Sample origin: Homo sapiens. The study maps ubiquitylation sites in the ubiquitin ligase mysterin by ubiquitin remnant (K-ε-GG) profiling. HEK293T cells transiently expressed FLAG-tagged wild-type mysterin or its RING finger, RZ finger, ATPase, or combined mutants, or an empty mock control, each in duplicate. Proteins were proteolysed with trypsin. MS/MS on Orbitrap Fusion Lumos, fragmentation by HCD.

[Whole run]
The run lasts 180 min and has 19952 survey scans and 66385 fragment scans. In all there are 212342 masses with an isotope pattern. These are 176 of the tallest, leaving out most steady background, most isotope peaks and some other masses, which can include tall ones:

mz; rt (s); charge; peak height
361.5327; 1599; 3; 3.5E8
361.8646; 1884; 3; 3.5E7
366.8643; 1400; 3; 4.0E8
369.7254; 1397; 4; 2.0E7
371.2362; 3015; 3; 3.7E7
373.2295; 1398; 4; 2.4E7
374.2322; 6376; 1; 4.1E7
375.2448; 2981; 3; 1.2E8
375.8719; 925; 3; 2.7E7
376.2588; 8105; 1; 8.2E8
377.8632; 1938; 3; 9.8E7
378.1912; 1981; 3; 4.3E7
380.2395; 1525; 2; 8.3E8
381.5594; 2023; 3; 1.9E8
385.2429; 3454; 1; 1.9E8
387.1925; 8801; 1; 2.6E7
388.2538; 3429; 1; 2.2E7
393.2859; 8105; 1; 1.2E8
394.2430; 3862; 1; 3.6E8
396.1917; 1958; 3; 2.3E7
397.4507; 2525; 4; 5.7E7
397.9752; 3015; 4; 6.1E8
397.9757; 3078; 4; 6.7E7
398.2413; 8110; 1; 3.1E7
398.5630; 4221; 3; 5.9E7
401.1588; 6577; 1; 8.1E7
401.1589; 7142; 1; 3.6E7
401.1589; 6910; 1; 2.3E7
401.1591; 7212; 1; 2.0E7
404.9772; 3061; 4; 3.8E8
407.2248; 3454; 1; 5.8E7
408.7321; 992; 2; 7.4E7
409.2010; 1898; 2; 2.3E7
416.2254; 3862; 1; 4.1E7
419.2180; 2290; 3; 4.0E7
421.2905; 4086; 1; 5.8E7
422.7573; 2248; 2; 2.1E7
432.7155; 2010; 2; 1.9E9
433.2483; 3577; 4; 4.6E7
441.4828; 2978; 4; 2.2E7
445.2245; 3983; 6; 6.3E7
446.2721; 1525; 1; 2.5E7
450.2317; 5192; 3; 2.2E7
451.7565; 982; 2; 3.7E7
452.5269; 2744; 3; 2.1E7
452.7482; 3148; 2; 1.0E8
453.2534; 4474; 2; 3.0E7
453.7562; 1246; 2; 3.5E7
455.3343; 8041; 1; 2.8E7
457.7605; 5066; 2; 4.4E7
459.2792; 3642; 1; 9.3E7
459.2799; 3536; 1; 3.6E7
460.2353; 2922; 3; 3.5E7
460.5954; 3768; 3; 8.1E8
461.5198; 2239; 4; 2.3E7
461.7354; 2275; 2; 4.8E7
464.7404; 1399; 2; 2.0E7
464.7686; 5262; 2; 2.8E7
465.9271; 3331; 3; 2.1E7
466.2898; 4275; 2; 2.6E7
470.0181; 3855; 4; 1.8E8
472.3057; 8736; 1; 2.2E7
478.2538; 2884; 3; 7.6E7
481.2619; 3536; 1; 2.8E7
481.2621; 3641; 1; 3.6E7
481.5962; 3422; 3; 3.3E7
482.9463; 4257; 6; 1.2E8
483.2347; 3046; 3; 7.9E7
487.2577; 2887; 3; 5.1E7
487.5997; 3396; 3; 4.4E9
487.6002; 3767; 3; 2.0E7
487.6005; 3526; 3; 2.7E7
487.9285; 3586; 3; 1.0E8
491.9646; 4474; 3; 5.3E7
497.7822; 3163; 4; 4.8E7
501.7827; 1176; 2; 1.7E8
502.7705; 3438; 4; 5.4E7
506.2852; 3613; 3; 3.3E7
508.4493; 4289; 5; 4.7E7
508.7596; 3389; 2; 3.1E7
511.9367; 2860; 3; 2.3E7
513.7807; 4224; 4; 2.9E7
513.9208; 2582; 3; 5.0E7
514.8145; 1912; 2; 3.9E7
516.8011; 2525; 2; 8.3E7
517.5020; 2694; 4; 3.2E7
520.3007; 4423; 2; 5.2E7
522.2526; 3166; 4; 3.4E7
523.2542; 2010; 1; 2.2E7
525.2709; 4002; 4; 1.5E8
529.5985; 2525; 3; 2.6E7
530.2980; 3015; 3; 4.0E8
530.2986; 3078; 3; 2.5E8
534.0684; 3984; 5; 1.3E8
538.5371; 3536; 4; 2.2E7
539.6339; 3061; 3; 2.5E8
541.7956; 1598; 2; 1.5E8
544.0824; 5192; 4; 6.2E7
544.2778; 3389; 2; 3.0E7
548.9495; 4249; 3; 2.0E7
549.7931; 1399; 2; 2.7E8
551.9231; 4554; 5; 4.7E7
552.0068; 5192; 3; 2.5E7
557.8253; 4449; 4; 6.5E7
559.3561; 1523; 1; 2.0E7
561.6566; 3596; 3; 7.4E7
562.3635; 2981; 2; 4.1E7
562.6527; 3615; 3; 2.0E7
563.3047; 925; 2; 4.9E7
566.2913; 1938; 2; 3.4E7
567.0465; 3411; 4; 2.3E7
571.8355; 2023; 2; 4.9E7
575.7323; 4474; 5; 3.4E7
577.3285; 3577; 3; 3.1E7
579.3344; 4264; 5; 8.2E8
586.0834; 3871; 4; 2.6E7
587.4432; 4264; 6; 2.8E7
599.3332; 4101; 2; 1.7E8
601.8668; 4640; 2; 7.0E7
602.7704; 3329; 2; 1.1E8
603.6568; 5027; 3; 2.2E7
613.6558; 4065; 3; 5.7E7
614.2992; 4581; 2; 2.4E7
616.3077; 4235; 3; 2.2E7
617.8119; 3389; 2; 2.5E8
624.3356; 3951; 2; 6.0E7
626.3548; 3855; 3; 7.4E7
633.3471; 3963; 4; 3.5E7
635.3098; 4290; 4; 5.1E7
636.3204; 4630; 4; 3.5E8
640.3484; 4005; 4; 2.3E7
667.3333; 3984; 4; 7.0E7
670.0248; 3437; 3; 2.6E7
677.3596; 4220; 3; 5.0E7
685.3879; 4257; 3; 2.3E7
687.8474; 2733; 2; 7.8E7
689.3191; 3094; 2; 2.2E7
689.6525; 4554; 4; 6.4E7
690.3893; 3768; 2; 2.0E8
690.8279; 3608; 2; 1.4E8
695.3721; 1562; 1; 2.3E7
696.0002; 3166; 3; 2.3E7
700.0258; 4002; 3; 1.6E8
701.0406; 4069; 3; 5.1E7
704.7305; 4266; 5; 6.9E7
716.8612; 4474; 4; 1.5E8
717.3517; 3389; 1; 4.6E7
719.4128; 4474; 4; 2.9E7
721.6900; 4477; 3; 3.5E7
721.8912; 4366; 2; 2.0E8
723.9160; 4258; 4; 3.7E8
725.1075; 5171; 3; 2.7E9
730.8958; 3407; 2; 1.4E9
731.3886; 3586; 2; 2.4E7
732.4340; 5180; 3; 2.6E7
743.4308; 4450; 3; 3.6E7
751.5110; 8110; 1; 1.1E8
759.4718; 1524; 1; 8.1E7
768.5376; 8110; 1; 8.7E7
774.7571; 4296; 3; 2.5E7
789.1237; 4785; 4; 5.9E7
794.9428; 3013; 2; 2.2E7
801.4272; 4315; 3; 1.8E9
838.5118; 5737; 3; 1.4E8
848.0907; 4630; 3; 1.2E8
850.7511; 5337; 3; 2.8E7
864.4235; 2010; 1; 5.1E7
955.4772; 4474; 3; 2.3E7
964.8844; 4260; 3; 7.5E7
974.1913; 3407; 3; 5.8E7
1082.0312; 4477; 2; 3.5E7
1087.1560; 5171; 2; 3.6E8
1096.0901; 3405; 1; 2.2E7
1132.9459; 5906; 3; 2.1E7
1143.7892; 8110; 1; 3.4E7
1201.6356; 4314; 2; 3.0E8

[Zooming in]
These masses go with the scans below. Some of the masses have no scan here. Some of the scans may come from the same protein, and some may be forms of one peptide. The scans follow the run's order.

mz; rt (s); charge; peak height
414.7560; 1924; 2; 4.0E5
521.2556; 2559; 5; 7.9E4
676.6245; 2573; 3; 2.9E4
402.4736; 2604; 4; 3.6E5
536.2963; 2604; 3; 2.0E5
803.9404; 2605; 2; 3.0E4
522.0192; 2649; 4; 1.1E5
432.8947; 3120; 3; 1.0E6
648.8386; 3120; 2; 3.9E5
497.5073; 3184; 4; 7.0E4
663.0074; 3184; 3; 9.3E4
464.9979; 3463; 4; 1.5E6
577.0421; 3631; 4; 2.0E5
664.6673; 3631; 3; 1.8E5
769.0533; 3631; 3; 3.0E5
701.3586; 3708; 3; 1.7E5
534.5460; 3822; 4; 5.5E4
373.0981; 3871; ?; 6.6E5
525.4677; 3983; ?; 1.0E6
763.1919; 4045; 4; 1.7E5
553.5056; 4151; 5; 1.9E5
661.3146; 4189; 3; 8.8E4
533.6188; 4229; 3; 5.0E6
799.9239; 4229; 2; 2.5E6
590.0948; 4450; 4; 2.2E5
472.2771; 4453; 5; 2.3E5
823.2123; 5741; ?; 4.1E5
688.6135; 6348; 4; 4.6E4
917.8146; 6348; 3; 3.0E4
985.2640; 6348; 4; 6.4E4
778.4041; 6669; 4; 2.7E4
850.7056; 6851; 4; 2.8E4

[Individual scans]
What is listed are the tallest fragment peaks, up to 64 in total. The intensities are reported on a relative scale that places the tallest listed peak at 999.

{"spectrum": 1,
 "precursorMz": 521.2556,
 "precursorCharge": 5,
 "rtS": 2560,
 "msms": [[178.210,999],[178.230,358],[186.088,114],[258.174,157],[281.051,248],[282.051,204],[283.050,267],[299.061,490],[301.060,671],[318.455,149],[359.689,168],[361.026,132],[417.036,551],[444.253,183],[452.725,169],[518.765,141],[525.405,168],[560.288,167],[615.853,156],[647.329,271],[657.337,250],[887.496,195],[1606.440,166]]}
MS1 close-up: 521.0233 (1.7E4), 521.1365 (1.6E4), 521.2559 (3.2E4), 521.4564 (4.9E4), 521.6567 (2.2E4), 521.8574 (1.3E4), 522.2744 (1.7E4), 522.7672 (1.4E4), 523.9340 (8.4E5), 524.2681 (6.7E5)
Sequence: K(+114.04)EAQKEKEIDEQEANASTFHR, 30%; alternatively KEAQK(+114.04)EKEIDEQEANASTFHR, 15%; alternatively KEAQKEK(+114.04)EIDEQEANASTFHR, 15%
The peaks do not settle the modification site.
Protein: E3 ubiquitin-protein ligase HERC2 (HERC2, O95714), if the peptide is right
What each peak is, taking the likeliest candidate: y(4) (560.288), y(5) (647.329), y(6)²⁺ (359.689), b(10)²⁺ (657.337)

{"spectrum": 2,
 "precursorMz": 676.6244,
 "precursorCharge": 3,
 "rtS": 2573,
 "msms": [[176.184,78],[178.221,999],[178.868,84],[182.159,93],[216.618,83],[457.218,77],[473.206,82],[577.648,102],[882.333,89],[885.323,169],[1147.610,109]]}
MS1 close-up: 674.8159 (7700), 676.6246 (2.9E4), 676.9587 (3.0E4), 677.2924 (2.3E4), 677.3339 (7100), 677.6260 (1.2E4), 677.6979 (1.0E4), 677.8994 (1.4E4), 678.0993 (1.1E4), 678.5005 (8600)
Sequence: K(+114.04)GSSNNQDVVTC(+57.02)DMAC(+57.02)K, 60%
Protein: Transmembrane protein 214 (TMEM214, Q6NUQ4), if the peptide is right
What each peak is: y(7) (885.323), b(8)²⁺ (473.206)

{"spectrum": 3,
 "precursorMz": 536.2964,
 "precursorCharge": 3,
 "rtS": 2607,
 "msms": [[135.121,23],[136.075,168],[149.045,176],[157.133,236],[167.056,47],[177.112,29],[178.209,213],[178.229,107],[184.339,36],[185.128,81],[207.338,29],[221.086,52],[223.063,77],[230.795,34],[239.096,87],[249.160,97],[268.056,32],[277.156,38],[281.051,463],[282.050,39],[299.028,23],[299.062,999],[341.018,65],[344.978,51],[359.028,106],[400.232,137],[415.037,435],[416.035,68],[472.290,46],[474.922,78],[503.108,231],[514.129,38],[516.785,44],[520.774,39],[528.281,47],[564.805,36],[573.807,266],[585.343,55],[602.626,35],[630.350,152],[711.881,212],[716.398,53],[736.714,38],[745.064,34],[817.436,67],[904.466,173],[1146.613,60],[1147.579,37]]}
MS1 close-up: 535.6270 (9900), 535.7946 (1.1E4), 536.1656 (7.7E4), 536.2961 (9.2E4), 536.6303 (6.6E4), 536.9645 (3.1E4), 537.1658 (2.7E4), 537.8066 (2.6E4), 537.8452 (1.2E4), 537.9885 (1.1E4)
Sequence: ALYIK(+114.04)STMGKPQR, 99%
Protein: Large ribosomal subunit protein uL1 (RPL10A, P62906)
What each peak is: y(3) (400.232), y(5) (585.343), y(6) (716.398), y(7) (817.436), y(8) (904.466), y(9) (1146.613), y(9)²⁺ (573.807), y(10)²⁺ (630.350), y(11)²⁺ (711.881), y(11)³⁺ (474.922), b(2) (185.128), y(9)-H2O²⁺ (564.805), a(2) (157.133), immonium Y (136.075)

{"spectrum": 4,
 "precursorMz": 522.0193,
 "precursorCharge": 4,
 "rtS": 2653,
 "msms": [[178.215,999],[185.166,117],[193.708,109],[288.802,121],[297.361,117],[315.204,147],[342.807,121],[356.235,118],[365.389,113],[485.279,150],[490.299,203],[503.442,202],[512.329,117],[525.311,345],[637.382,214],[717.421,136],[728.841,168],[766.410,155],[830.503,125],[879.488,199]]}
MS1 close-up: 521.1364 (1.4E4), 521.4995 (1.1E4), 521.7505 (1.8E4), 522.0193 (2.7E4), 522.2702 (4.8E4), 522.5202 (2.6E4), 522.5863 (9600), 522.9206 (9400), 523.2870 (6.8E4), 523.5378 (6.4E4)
Sequence: K(+114.04)LENC(+57.02)NYAVELGKHPAK, 90%
Protein: Plastin-3 (PLS3, P13797)
What each peak is: y(3) (315.204), y(6) (637.382), y(8) (879.488), y(10)²⁺ (525.311), b(2) (356.235), b(3) (485.279)

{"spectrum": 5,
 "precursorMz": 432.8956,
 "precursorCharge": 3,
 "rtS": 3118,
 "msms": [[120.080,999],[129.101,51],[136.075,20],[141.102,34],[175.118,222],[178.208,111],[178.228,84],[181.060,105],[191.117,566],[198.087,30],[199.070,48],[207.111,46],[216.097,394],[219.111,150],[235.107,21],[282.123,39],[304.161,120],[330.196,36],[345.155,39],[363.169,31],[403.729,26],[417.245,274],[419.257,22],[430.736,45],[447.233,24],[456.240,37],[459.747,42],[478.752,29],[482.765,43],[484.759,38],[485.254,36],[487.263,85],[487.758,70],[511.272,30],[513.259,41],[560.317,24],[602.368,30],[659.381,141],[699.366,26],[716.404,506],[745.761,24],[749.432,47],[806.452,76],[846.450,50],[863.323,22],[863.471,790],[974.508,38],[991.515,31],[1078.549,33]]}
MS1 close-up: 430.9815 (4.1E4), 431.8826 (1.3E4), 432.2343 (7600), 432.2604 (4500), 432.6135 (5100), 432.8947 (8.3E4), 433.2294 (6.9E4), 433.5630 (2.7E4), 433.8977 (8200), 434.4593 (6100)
Sequence: AFSQFGK(+114.04)LER, 99%
Protein: Heterogeneous nuclear ribonucleoprotein Q (SYNCRIP, O60506)
What each peak is: y(1) (175.118), y(2) (304.161), y(3) (417.245), y(4) (659.381), y(4)²⁺ (330.196), y(5) (716.404), y(6) (863.471), b(2) (219.111), y(6)-NH3 (846.450), y(7)-NH3 (974.508), y(7)-H2O²⁺ (487.263), y(7)-NH3²⁺ (487.758), a(2) (191.117), int(SQ-H2O) (198.087), int(FS-CO) (207.111), int(SQ) (216.097), int(FS) (235.107), int(FGK(+114.04)) (447.233), int(FGK(+114.04)L) (560.317), immonium F (120.080)

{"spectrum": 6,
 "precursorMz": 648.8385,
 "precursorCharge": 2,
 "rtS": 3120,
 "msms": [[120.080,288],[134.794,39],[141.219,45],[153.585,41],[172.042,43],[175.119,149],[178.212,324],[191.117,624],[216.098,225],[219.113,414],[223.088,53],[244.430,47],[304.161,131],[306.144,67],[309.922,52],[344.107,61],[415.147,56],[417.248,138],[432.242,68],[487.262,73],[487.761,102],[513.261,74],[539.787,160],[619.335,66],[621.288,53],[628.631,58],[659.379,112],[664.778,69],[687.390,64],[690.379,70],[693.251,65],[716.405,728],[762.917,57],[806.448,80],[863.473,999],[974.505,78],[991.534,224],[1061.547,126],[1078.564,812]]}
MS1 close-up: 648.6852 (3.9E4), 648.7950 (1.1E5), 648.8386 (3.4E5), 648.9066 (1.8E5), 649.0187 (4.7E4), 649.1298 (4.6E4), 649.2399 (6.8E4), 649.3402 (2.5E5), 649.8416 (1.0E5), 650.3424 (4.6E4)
The same neutral mass as scan 5, at another charge and at about the same time. Shared peaks include that scan's b(2), y(1), y(2), y(3), y(4), y(5) and y(6).
Sequence: AFSQFGK(+114.04)LER, 99%
Protein: Heterogeneous nuclear ribonucleoprotein Q (SYNCRIP, O60506)
What each peak is: y(1) (175.119), y(2) (304.161), y(3) (417.248), y(4) (659.379), y(5) (716.405), y(6) (863.473), y(6)²⁺ (432.242), y(7) (991.534), y(8) (1078.564), y(8)²⁺ (539.787), b(2) (219.113), b(3) (306.144), y(7)-NH3 (974.505), y(7)-H2O²⁺ (487.262), y(7)-NH3²⁺ (487.761), y(8)-NH3 (1061.547), a(2) (191.117), int(SQ) (216.098), immonium F (120.080)

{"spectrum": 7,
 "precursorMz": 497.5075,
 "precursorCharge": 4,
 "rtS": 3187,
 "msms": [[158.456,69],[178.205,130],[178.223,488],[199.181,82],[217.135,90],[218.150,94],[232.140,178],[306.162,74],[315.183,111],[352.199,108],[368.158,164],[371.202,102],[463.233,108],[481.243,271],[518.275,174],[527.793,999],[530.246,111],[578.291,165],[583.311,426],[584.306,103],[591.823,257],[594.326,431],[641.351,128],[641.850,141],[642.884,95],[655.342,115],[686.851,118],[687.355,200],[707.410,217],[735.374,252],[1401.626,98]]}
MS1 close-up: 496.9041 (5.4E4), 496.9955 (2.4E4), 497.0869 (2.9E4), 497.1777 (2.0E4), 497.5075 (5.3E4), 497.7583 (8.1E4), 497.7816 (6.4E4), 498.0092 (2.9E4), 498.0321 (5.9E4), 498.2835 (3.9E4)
Sequence: AGK(+114.04)FPSLLTHNENM(+15.99)VAK, 90%
Protein: Large ribosomal subunit protein uL1 (RPL10A, P62906)
What each peak is: y(2) (218.150), y(5) (578.291), y(9)²⁺ (530.246), y(12)²⁺ (686.851), y(13)²⁺ (735.374), b(3) (371.202), b(4) (518.275)

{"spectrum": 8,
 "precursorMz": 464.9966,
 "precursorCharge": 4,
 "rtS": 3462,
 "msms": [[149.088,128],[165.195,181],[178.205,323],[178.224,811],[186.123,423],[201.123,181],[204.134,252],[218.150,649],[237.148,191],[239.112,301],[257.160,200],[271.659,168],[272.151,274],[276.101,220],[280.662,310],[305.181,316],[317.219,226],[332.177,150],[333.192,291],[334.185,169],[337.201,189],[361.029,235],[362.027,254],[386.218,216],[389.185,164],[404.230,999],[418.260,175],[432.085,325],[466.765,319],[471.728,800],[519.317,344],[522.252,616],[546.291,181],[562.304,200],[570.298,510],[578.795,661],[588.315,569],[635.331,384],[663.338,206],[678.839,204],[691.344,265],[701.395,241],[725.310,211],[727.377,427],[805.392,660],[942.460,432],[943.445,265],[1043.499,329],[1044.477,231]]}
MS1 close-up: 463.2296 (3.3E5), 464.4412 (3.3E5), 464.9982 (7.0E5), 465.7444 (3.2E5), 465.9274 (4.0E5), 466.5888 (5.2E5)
Sequence: AGKFPSLLTHNENMVAK, 99%
Protein: Large ribosomal subunit protein uL1 (RPL10A, P62906)
What each peak is: y(2) (218.150), y(3) (317.219), y(5) (562.304), y(6) (691.344), y(7) (805.392), y(8) (942.460), y(8)²⁺ (471.728), y(9) (1043.499), y(9)²⁺ (522.252), y(10)²⁺ (578.795), y(11)²⁺ (635.331), y(13)²⁺ (727.377), b(3) (257.160), b(4) (404.230), b(6) (588.315), b(7) (701.395), y(2)-NH3 (201.123), b(4)-H2O (386.218), b(6)-H2O (570.298), int(GK) (186.123), int(TH) (239.112), int(GKF) (333.192)

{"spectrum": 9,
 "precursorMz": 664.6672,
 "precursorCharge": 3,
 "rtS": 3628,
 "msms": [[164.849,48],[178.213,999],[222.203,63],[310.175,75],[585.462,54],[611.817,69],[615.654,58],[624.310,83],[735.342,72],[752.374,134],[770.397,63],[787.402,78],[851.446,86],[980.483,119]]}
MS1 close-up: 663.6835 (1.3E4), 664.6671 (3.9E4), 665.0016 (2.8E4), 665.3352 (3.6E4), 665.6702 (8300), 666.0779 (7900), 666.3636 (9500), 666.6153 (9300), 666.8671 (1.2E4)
Sequence: KTYFTEK(+114.04)EVQQWYK, 70%; alternatively K(+114.04)TYFTEKEVQQWYK, 15%
The peaks do not settle the modification site.
Protein: Neuronal calcium sensor 1 (NCS1, P62166)
What each peak is, taking the likeliest candidate: y(2) (310.175), y(4) (624.310), y(5) (752.374), y(6) (851.446), y(7) (980.483), y(8)²⁺ (611.817), y(5)-NH3 (735.342)

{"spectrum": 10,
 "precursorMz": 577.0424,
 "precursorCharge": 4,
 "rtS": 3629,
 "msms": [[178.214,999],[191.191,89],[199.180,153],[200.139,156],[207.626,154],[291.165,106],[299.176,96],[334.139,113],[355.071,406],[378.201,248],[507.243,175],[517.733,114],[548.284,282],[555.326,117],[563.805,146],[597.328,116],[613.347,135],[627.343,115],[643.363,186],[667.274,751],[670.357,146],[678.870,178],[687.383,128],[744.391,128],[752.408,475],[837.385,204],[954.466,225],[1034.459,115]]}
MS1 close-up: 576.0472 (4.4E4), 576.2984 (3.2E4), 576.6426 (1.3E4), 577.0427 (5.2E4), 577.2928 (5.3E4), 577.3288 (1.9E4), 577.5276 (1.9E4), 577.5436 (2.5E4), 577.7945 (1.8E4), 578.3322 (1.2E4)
Sequence: SRTPLDK(+114.04)DLINTGIC(+57.02)ESSGK, 90%
Protein: E3 ubiquitin-protein ligase HERC2 (HERC2, O95714)
What each peak is: y(3) (291.165), y(4) (378.201), y(5) (507.243), y(6) (667.274), y(6)²⁺ (334.139), y(8) (837.385), b(5) (555.326), b(6) (670.357), b(10)²⁺ (627.343), y(10)-H2O (1034.459), y(10)-H2O²⁺ (517.733)

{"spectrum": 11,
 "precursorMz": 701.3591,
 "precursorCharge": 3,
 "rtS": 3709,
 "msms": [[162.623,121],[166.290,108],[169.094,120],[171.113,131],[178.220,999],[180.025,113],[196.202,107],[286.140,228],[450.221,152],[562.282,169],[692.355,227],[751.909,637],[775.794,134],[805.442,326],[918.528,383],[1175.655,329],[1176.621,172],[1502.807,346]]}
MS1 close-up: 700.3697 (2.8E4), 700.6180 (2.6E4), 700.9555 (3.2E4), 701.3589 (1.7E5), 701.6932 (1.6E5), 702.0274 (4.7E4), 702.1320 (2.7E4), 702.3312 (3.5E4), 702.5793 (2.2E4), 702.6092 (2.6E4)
Sequence: GIDANEPTEGSILLK(+114.04)SSEK, 90%
Protein: Sodium/hydrogen exchanger 9B2 (SLC9B2, Q86UD5)
What each peak is: y(4) (450.221), y(5) (692.355), y(6) (805.442), y(7) (918.528), y(10) (1175.655), y(13) (1502.807), y(13)²⁺ (751.909), b(2) (171.113), b(3) (286.140)

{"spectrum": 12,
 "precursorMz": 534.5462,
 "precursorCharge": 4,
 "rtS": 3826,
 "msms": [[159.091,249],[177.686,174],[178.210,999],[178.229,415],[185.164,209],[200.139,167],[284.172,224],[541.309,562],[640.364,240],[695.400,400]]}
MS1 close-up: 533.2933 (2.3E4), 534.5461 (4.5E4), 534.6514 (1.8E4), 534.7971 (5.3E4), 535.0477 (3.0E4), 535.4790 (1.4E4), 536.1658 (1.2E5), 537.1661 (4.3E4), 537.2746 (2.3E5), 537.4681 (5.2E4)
Sequence: SPK(+114.04)DKWQPLLSTVTGVHK, 35%; alternatively SPKDK(+114.04)WQPLLSTVTGVHK, 25%
The peaks do not settle the modification site.
Protein: E3 ubiquitin-protein ligase HERC2 (HERC2, O95714) (or a close relative), if the peptide is right
What each peak is, taking the likeliest candidate: y(2) (284.172), y(5) (541.309), y(12)²⁺ (640.364), immonium W (159.091)

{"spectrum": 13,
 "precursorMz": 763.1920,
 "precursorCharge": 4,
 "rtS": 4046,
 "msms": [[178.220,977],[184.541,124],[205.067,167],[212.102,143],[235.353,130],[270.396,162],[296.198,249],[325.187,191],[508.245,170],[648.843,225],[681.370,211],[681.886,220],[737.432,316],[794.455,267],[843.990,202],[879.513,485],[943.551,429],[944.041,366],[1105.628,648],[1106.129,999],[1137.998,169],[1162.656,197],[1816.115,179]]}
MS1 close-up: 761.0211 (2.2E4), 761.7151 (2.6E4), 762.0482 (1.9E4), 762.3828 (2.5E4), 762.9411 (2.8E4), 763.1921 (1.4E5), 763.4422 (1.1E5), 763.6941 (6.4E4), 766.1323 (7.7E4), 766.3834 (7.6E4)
Sequence: unassigned

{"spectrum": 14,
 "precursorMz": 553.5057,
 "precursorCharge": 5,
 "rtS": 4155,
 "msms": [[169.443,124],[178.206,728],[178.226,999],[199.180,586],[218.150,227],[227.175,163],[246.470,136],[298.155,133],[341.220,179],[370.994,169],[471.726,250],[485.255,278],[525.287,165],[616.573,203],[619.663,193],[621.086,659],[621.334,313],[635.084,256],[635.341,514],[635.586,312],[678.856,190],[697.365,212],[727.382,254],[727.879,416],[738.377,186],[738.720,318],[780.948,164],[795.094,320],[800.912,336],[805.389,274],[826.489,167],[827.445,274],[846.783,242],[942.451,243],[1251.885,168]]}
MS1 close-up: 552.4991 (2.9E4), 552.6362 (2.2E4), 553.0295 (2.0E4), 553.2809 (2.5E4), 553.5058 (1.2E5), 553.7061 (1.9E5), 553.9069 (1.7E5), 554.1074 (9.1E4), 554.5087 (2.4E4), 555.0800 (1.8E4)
Relative to scan 8, this peptide measures about 906.53 Da heavier. The peaks in common include that scan's y(2), y(7), y(8), y(8)²⁺, y(11)²⁺ and y(13)²⁺.
Sequence: ILGPGLNK(+114.04)AGKFPSLLTHNENMVAK, 55%; alternatively ILGPGLNKAGK(+114.04)FPSLLTHNENMVAK, 40%
The peaks do not settle the modification site.
Protein: Large ribosomal subunit protein uL1 (RPL10A, P62906)
What each peak is, taking the likeliest candidate: y(2) (218.150), y(7) (805.389), y(8) (942.451), y(8)²⁺ (471.726), y(11)²⁺ (635.341), y(12)²⁺ (678.856), y(13)²⁺ (727.382), y(13)³⁺ (485.255), y(14)²⁺ (800.912), y(17)³⁺ (619.663), y(19)³⁺ (738.377), y(21)³⁺ (795.094), y(22)³⁺ (827.445), b(2) (227.175), a(2) (199.180), y(13)²⁺ iso1 (727.879)

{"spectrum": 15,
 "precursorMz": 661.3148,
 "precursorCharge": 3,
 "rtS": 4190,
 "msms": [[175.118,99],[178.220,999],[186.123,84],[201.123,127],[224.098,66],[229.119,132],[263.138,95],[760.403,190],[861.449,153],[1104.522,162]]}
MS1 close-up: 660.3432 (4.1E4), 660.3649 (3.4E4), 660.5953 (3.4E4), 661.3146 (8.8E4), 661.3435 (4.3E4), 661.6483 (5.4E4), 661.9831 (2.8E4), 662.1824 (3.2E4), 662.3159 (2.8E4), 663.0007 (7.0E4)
Sequence: IDINMSGFNETDDLK(+114.04)R, 90%
Protein: Plastin-3 (PLS3, P13797)
What each peak is: y(1) (175.118), y(5) (760.403), y(6) (861.449), y(8) (1104.522), b(2) (229.119), a(2) (201.123)

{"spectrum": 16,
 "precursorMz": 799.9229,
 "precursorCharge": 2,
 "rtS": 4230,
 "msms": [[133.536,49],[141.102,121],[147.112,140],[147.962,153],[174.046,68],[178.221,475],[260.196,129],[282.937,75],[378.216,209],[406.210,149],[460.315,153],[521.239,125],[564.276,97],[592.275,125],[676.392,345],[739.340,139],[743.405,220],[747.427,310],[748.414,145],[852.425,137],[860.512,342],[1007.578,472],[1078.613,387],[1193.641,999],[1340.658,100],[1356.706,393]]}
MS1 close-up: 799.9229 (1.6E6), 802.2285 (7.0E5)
Sequence: K(+114.04)YDAFLASESLIK, 99%
Protein: Large ribosomal subunit protein uL1 (RPL10A, P62906)
What each peak is: y(1) (147.112), y(2) (260.196), y(4) (460.315), y(6) (676.392), y(7) (747.427), y(8) (860.512), y(9) (1007.578), y(10) (1078.613), y(11) (1193.641), y(12) (1356.706), b(2) (406.210), b(3) (521.239), b(4) (592.275), b(5) (739.340), b(6) (852.425), a(2) (378.216), a(4) (564.276)

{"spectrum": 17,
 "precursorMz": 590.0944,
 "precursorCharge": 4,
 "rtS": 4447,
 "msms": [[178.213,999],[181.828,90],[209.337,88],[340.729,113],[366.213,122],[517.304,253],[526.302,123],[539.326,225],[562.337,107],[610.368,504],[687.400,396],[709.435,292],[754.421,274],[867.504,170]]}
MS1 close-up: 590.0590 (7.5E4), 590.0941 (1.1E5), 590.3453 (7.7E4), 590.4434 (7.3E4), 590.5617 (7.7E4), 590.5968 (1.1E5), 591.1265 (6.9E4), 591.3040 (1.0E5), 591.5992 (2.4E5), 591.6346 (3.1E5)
Sequence: STIKFQMKKVLC(+57.02)LAVAVGHVK, 60%
Protein: Large ribosomal subunit protein uL1 (RPL10A, P62906), if the peptide is right
What each peak is: y(5) (539.326), y(6) (610.368), y(7) (709.435), y(3)-NH3 (366.213)

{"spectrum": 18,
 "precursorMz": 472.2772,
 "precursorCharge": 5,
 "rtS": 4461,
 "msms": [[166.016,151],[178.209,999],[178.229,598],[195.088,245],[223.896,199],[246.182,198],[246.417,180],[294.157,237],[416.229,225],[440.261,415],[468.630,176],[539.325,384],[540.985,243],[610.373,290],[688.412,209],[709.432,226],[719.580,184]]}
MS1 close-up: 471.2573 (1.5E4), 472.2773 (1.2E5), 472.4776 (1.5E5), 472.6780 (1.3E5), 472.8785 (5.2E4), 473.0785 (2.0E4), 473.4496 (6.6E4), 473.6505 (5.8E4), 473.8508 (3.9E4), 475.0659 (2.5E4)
Sequence: STIKFQMKKVLC(+57.02)LAVAVGHVK, 90%
Protein: Large ribosomal subunit protein uL1 (RPL10A, P62906)
What each peak is: y(2) (246.182), y(4) (440.261), y(5) (539.325), y(6) (610.373), y(7) (709.432), int(VGH) (294.157)

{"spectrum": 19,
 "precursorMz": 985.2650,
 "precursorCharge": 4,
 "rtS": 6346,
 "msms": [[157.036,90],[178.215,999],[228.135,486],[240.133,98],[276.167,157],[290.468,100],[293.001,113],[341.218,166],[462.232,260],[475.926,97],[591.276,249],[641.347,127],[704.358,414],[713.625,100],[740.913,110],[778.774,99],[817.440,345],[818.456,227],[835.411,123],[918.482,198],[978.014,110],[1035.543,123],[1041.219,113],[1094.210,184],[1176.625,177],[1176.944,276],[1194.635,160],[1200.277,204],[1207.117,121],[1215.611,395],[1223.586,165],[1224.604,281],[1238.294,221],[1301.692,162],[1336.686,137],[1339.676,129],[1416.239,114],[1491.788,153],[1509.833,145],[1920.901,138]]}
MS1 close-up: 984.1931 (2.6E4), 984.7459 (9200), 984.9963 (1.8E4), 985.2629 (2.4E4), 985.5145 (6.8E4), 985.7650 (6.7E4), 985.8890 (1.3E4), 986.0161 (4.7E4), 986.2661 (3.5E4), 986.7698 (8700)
Sequence: LNLAFVANLFNKYPALTKPENQDIDW(+3.99)TLLEGETR, 40%
Protein: Plastin-3 (PLS3, P13797), if the peptide is right
What each peak is: y(2) (276.167), y(4) (462.232), y(5) (591.276), y(6) (704.358), y(7) (817.440), y(8) (918.482), y(10) (1223.586), y(11) (1336.686), y(21)²⁺ (1215.611), y(28)³⁺ (1094.210), b(2) (228.135), b(3) (341.218), b(23)²⁺ (1301.692), b(27)³⁺ (1041.219), y(21)-NH3²⁺ (1207.117), b(13)-NH3 (1491.788)

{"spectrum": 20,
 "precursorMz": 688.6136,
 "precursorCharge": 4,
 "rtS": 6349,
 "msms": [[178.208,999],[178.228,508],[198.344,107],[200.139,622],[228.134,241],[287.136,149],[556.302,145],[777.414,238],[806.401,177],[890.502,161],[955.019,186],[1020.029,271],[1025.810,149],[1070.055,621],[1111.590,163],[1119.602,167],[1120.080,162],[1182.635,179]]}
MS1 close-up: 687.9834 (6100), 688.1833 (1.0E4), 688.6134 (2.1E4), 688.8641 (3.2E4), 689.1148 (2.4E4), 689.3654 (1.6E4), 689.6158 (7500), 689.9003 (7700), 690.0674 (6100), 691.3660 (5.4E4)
Sequence: NLANTVTEEILEK(+114.04)AFSQFGKLER, 90%
Protein: Heterogeneous nuclear ribonucleoprotein Q (SYNCRIP, O60506)
What each peak is: y(9) (1111.590), y(9)²⁺ (556.302), y(10) (1182.635), y(12)²⁺ (777.414), y(14)²⁺ (890.502), y(15)²⁺ (955.019), y(17)²⁺ (1070.055), y(18)²⁺ (1119.602), b(2) (228.134), y(2)-NH3 (287.136), a(2) (200.139)

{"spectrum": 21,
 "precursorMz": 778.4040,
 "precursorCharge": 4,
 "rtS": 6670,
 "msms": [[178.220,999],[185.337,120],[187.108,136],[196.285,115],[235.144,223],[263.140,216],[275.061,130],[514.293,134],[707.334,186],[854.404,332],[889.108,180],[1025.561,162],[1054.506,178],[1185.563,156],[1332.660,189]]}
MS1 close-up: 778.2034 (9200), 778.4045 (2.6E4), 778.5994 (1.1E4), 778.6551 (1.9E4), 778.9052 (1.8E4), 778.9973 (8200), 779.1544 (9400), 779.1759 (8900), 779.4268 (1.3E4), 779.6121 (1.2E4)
Sequence: VYALPEDLVEVKPK(+114.04)MVMTVFAC(+57.02)LMGR, 30%; alternatively VYALPEDLVEVK(+114.04)PKMVMTVFAC(+57.02)LMGR, 25%
The peaks do not settle the modification site.
Protein: Plastin-3 (PLS3, P13797), if the peptide is right
What each peak is, taking the likeliest candidate: y(6) (707.334), y(7) (854.404), y(10) (1185.563), b(2) (263.140), a(2) (235.144)

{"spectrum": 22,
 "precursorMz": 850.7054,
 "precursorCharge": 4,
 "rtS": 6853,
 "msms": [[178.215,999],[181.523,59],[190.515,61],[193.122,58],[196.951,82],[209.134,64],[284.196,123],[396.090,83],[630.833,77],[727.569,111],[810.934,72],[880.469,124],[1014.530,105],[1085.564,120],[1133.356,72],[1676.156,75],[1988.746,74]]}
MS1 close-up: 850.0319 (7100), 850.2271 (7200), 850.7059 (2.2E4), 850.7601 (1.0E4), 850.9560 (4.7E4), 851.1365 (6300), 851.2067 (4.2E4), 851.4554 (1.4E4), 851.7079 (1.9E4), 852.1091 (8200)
Sequence: GLLIQDAHFHQLLC(+57.02)LLNSQIASVWHGTLSK, 60%
Protein: FAST kinase domain-containing protein 4 (TBRG4, Q969Z0), if the peptide is right
What each peak is: y(9) (1014.530), y(10) (1085.564), b(3) (284.196), b(11)²⁺ (630.833), b(15)²⁺ (880.469)

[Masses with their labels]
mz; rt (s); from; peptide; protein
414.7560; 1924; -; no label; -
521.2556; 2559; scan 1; K(+114.04)EAQKEKEIDEQEANASTFHR (only a guess); HERC2, if the peptide is right
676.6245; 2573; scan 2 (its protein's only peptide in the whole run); K(+114.04)GSSNNQDVVTC(+57.02)DMAC(+57.02)K (uncertain); TMEM214, if the peptide is right (rests on one peptide)
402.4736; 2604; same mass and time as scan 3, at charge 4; ALYIK(+114.04)STMGKPQR; RPL10A
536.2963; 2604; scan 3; ALYIK(+114.04)STMGKPQR; RPL10A
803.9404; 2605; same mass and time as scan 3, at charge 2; ALYIK(+114.04)STMGKPQR; RPL10A
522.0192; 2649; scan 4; K(+114.04)LENC(+57.02)NYAVELGKHPAK; PLS3
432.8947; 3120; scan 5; AFSQFGK(+114.04)LER; SYNCRIP
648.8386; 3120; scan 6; AFSQFGK(+114.04)LER; SYNCRIP
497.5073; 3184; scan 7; AGK(+114.04)FPSLLTHNENM(+15.99)VAK; RPL10A
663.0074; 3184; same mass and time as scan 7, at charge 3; AGK(+114.04)FPSLLTHNENM(+15.99)VAK; RPL10A
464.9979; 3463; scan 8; AGKFPSLLTHNENMVAK; RPL10A
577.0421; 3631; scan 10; SRTPLDK(+114.04)DLINTGIC(+57.02)ESSGK; HERC2
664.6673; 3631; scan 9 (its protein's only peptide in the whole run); KTYFTEK(+114.04)EVQQWYK (site uncertain); NCS1 (rests on one peptide)
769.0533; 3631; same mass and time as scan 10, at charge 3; SRTPLDK(+114.04)DLINTGIC(+57.02)ESSGK; HERC2
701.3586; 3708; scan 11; GIDANEPTEGSILLK(+114.04)SSEK; SLC9B2
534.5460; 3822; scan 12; SPK(+114.04)DKWQPLLSTVTGVHK (only a guess); HERC2 (or a close relative), if the peptide is right
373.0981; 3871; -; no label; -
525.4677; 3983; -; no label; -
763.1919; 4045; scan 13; no label; -
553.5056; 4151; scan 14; ILGPGLNK(+114.04)AGKFPSLLTHNENMVAK (site uncertain); RPL10A
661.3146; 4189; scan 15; IDINMSGFNETDDLK(+114.04)R; PLS3
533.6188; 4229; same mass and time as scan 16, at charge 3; K(+114.04)YDAFLASESLIK; RPL10A
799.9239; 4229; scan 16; K(+114.04)YDAFLASESLIK; RPL10A
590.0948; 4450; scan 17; STIKFQMKKVLC(+57.02)LAVAVGHVK (uncertain); RPL10A, if the peptide is right
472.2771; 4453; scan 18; STIKFQMKKVLC(+57.02)LAVAVGHVK; RPL10A
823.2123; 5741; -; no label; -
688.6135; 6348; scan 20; NLANTVTEEILEK(+114.04)AFSQFGKLER; SYNCRIP
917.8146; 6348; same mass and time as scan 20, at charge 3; NLANTVTEEILEK(+114.04)AFSQFGKLER; SYNCRIP
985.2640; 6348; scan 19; LNLAFVANLFNKYPALTKPENQDIDW(+3.99)TLLEGETR (only a guess); PLS3, if the peptide is right
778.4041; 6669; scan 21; VYALPEDLVEVKPK(+114.04)MVMTVFAC(+57.02)LMGR (only a guess); PLS3, if the peptide is right
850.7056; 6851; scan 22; GLLIQDAHFHQLLC(+57.02)LLNSQIASVWHGTLSK (uncertain); TBRG4, if the peptide is right

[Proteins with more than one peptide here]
- Scans 3, 7, 8, 14, 16 and 18: 5 peptides of Large ribosomal subunit protein uL1 (RPL10A, P62906). These scans cover residues 106-118, 123-147, 153-173 and 203-215 of its 217 residues. Scan 17 may belong here too.
- Scans 4 and 15: 2 peptides of Plastin-3 (PLS3, P13797). These scans cover residues 321-336 and 459-475 of its 630 residues. Scans 19 and 21 may belong here too.
- Scans 5, 6 and 20: 2 peptides of Heterogeneous nuclear ribonucleoprotein Q (SYNCRIP, O60506). These scans cover residues 344-366 of its 623 residues.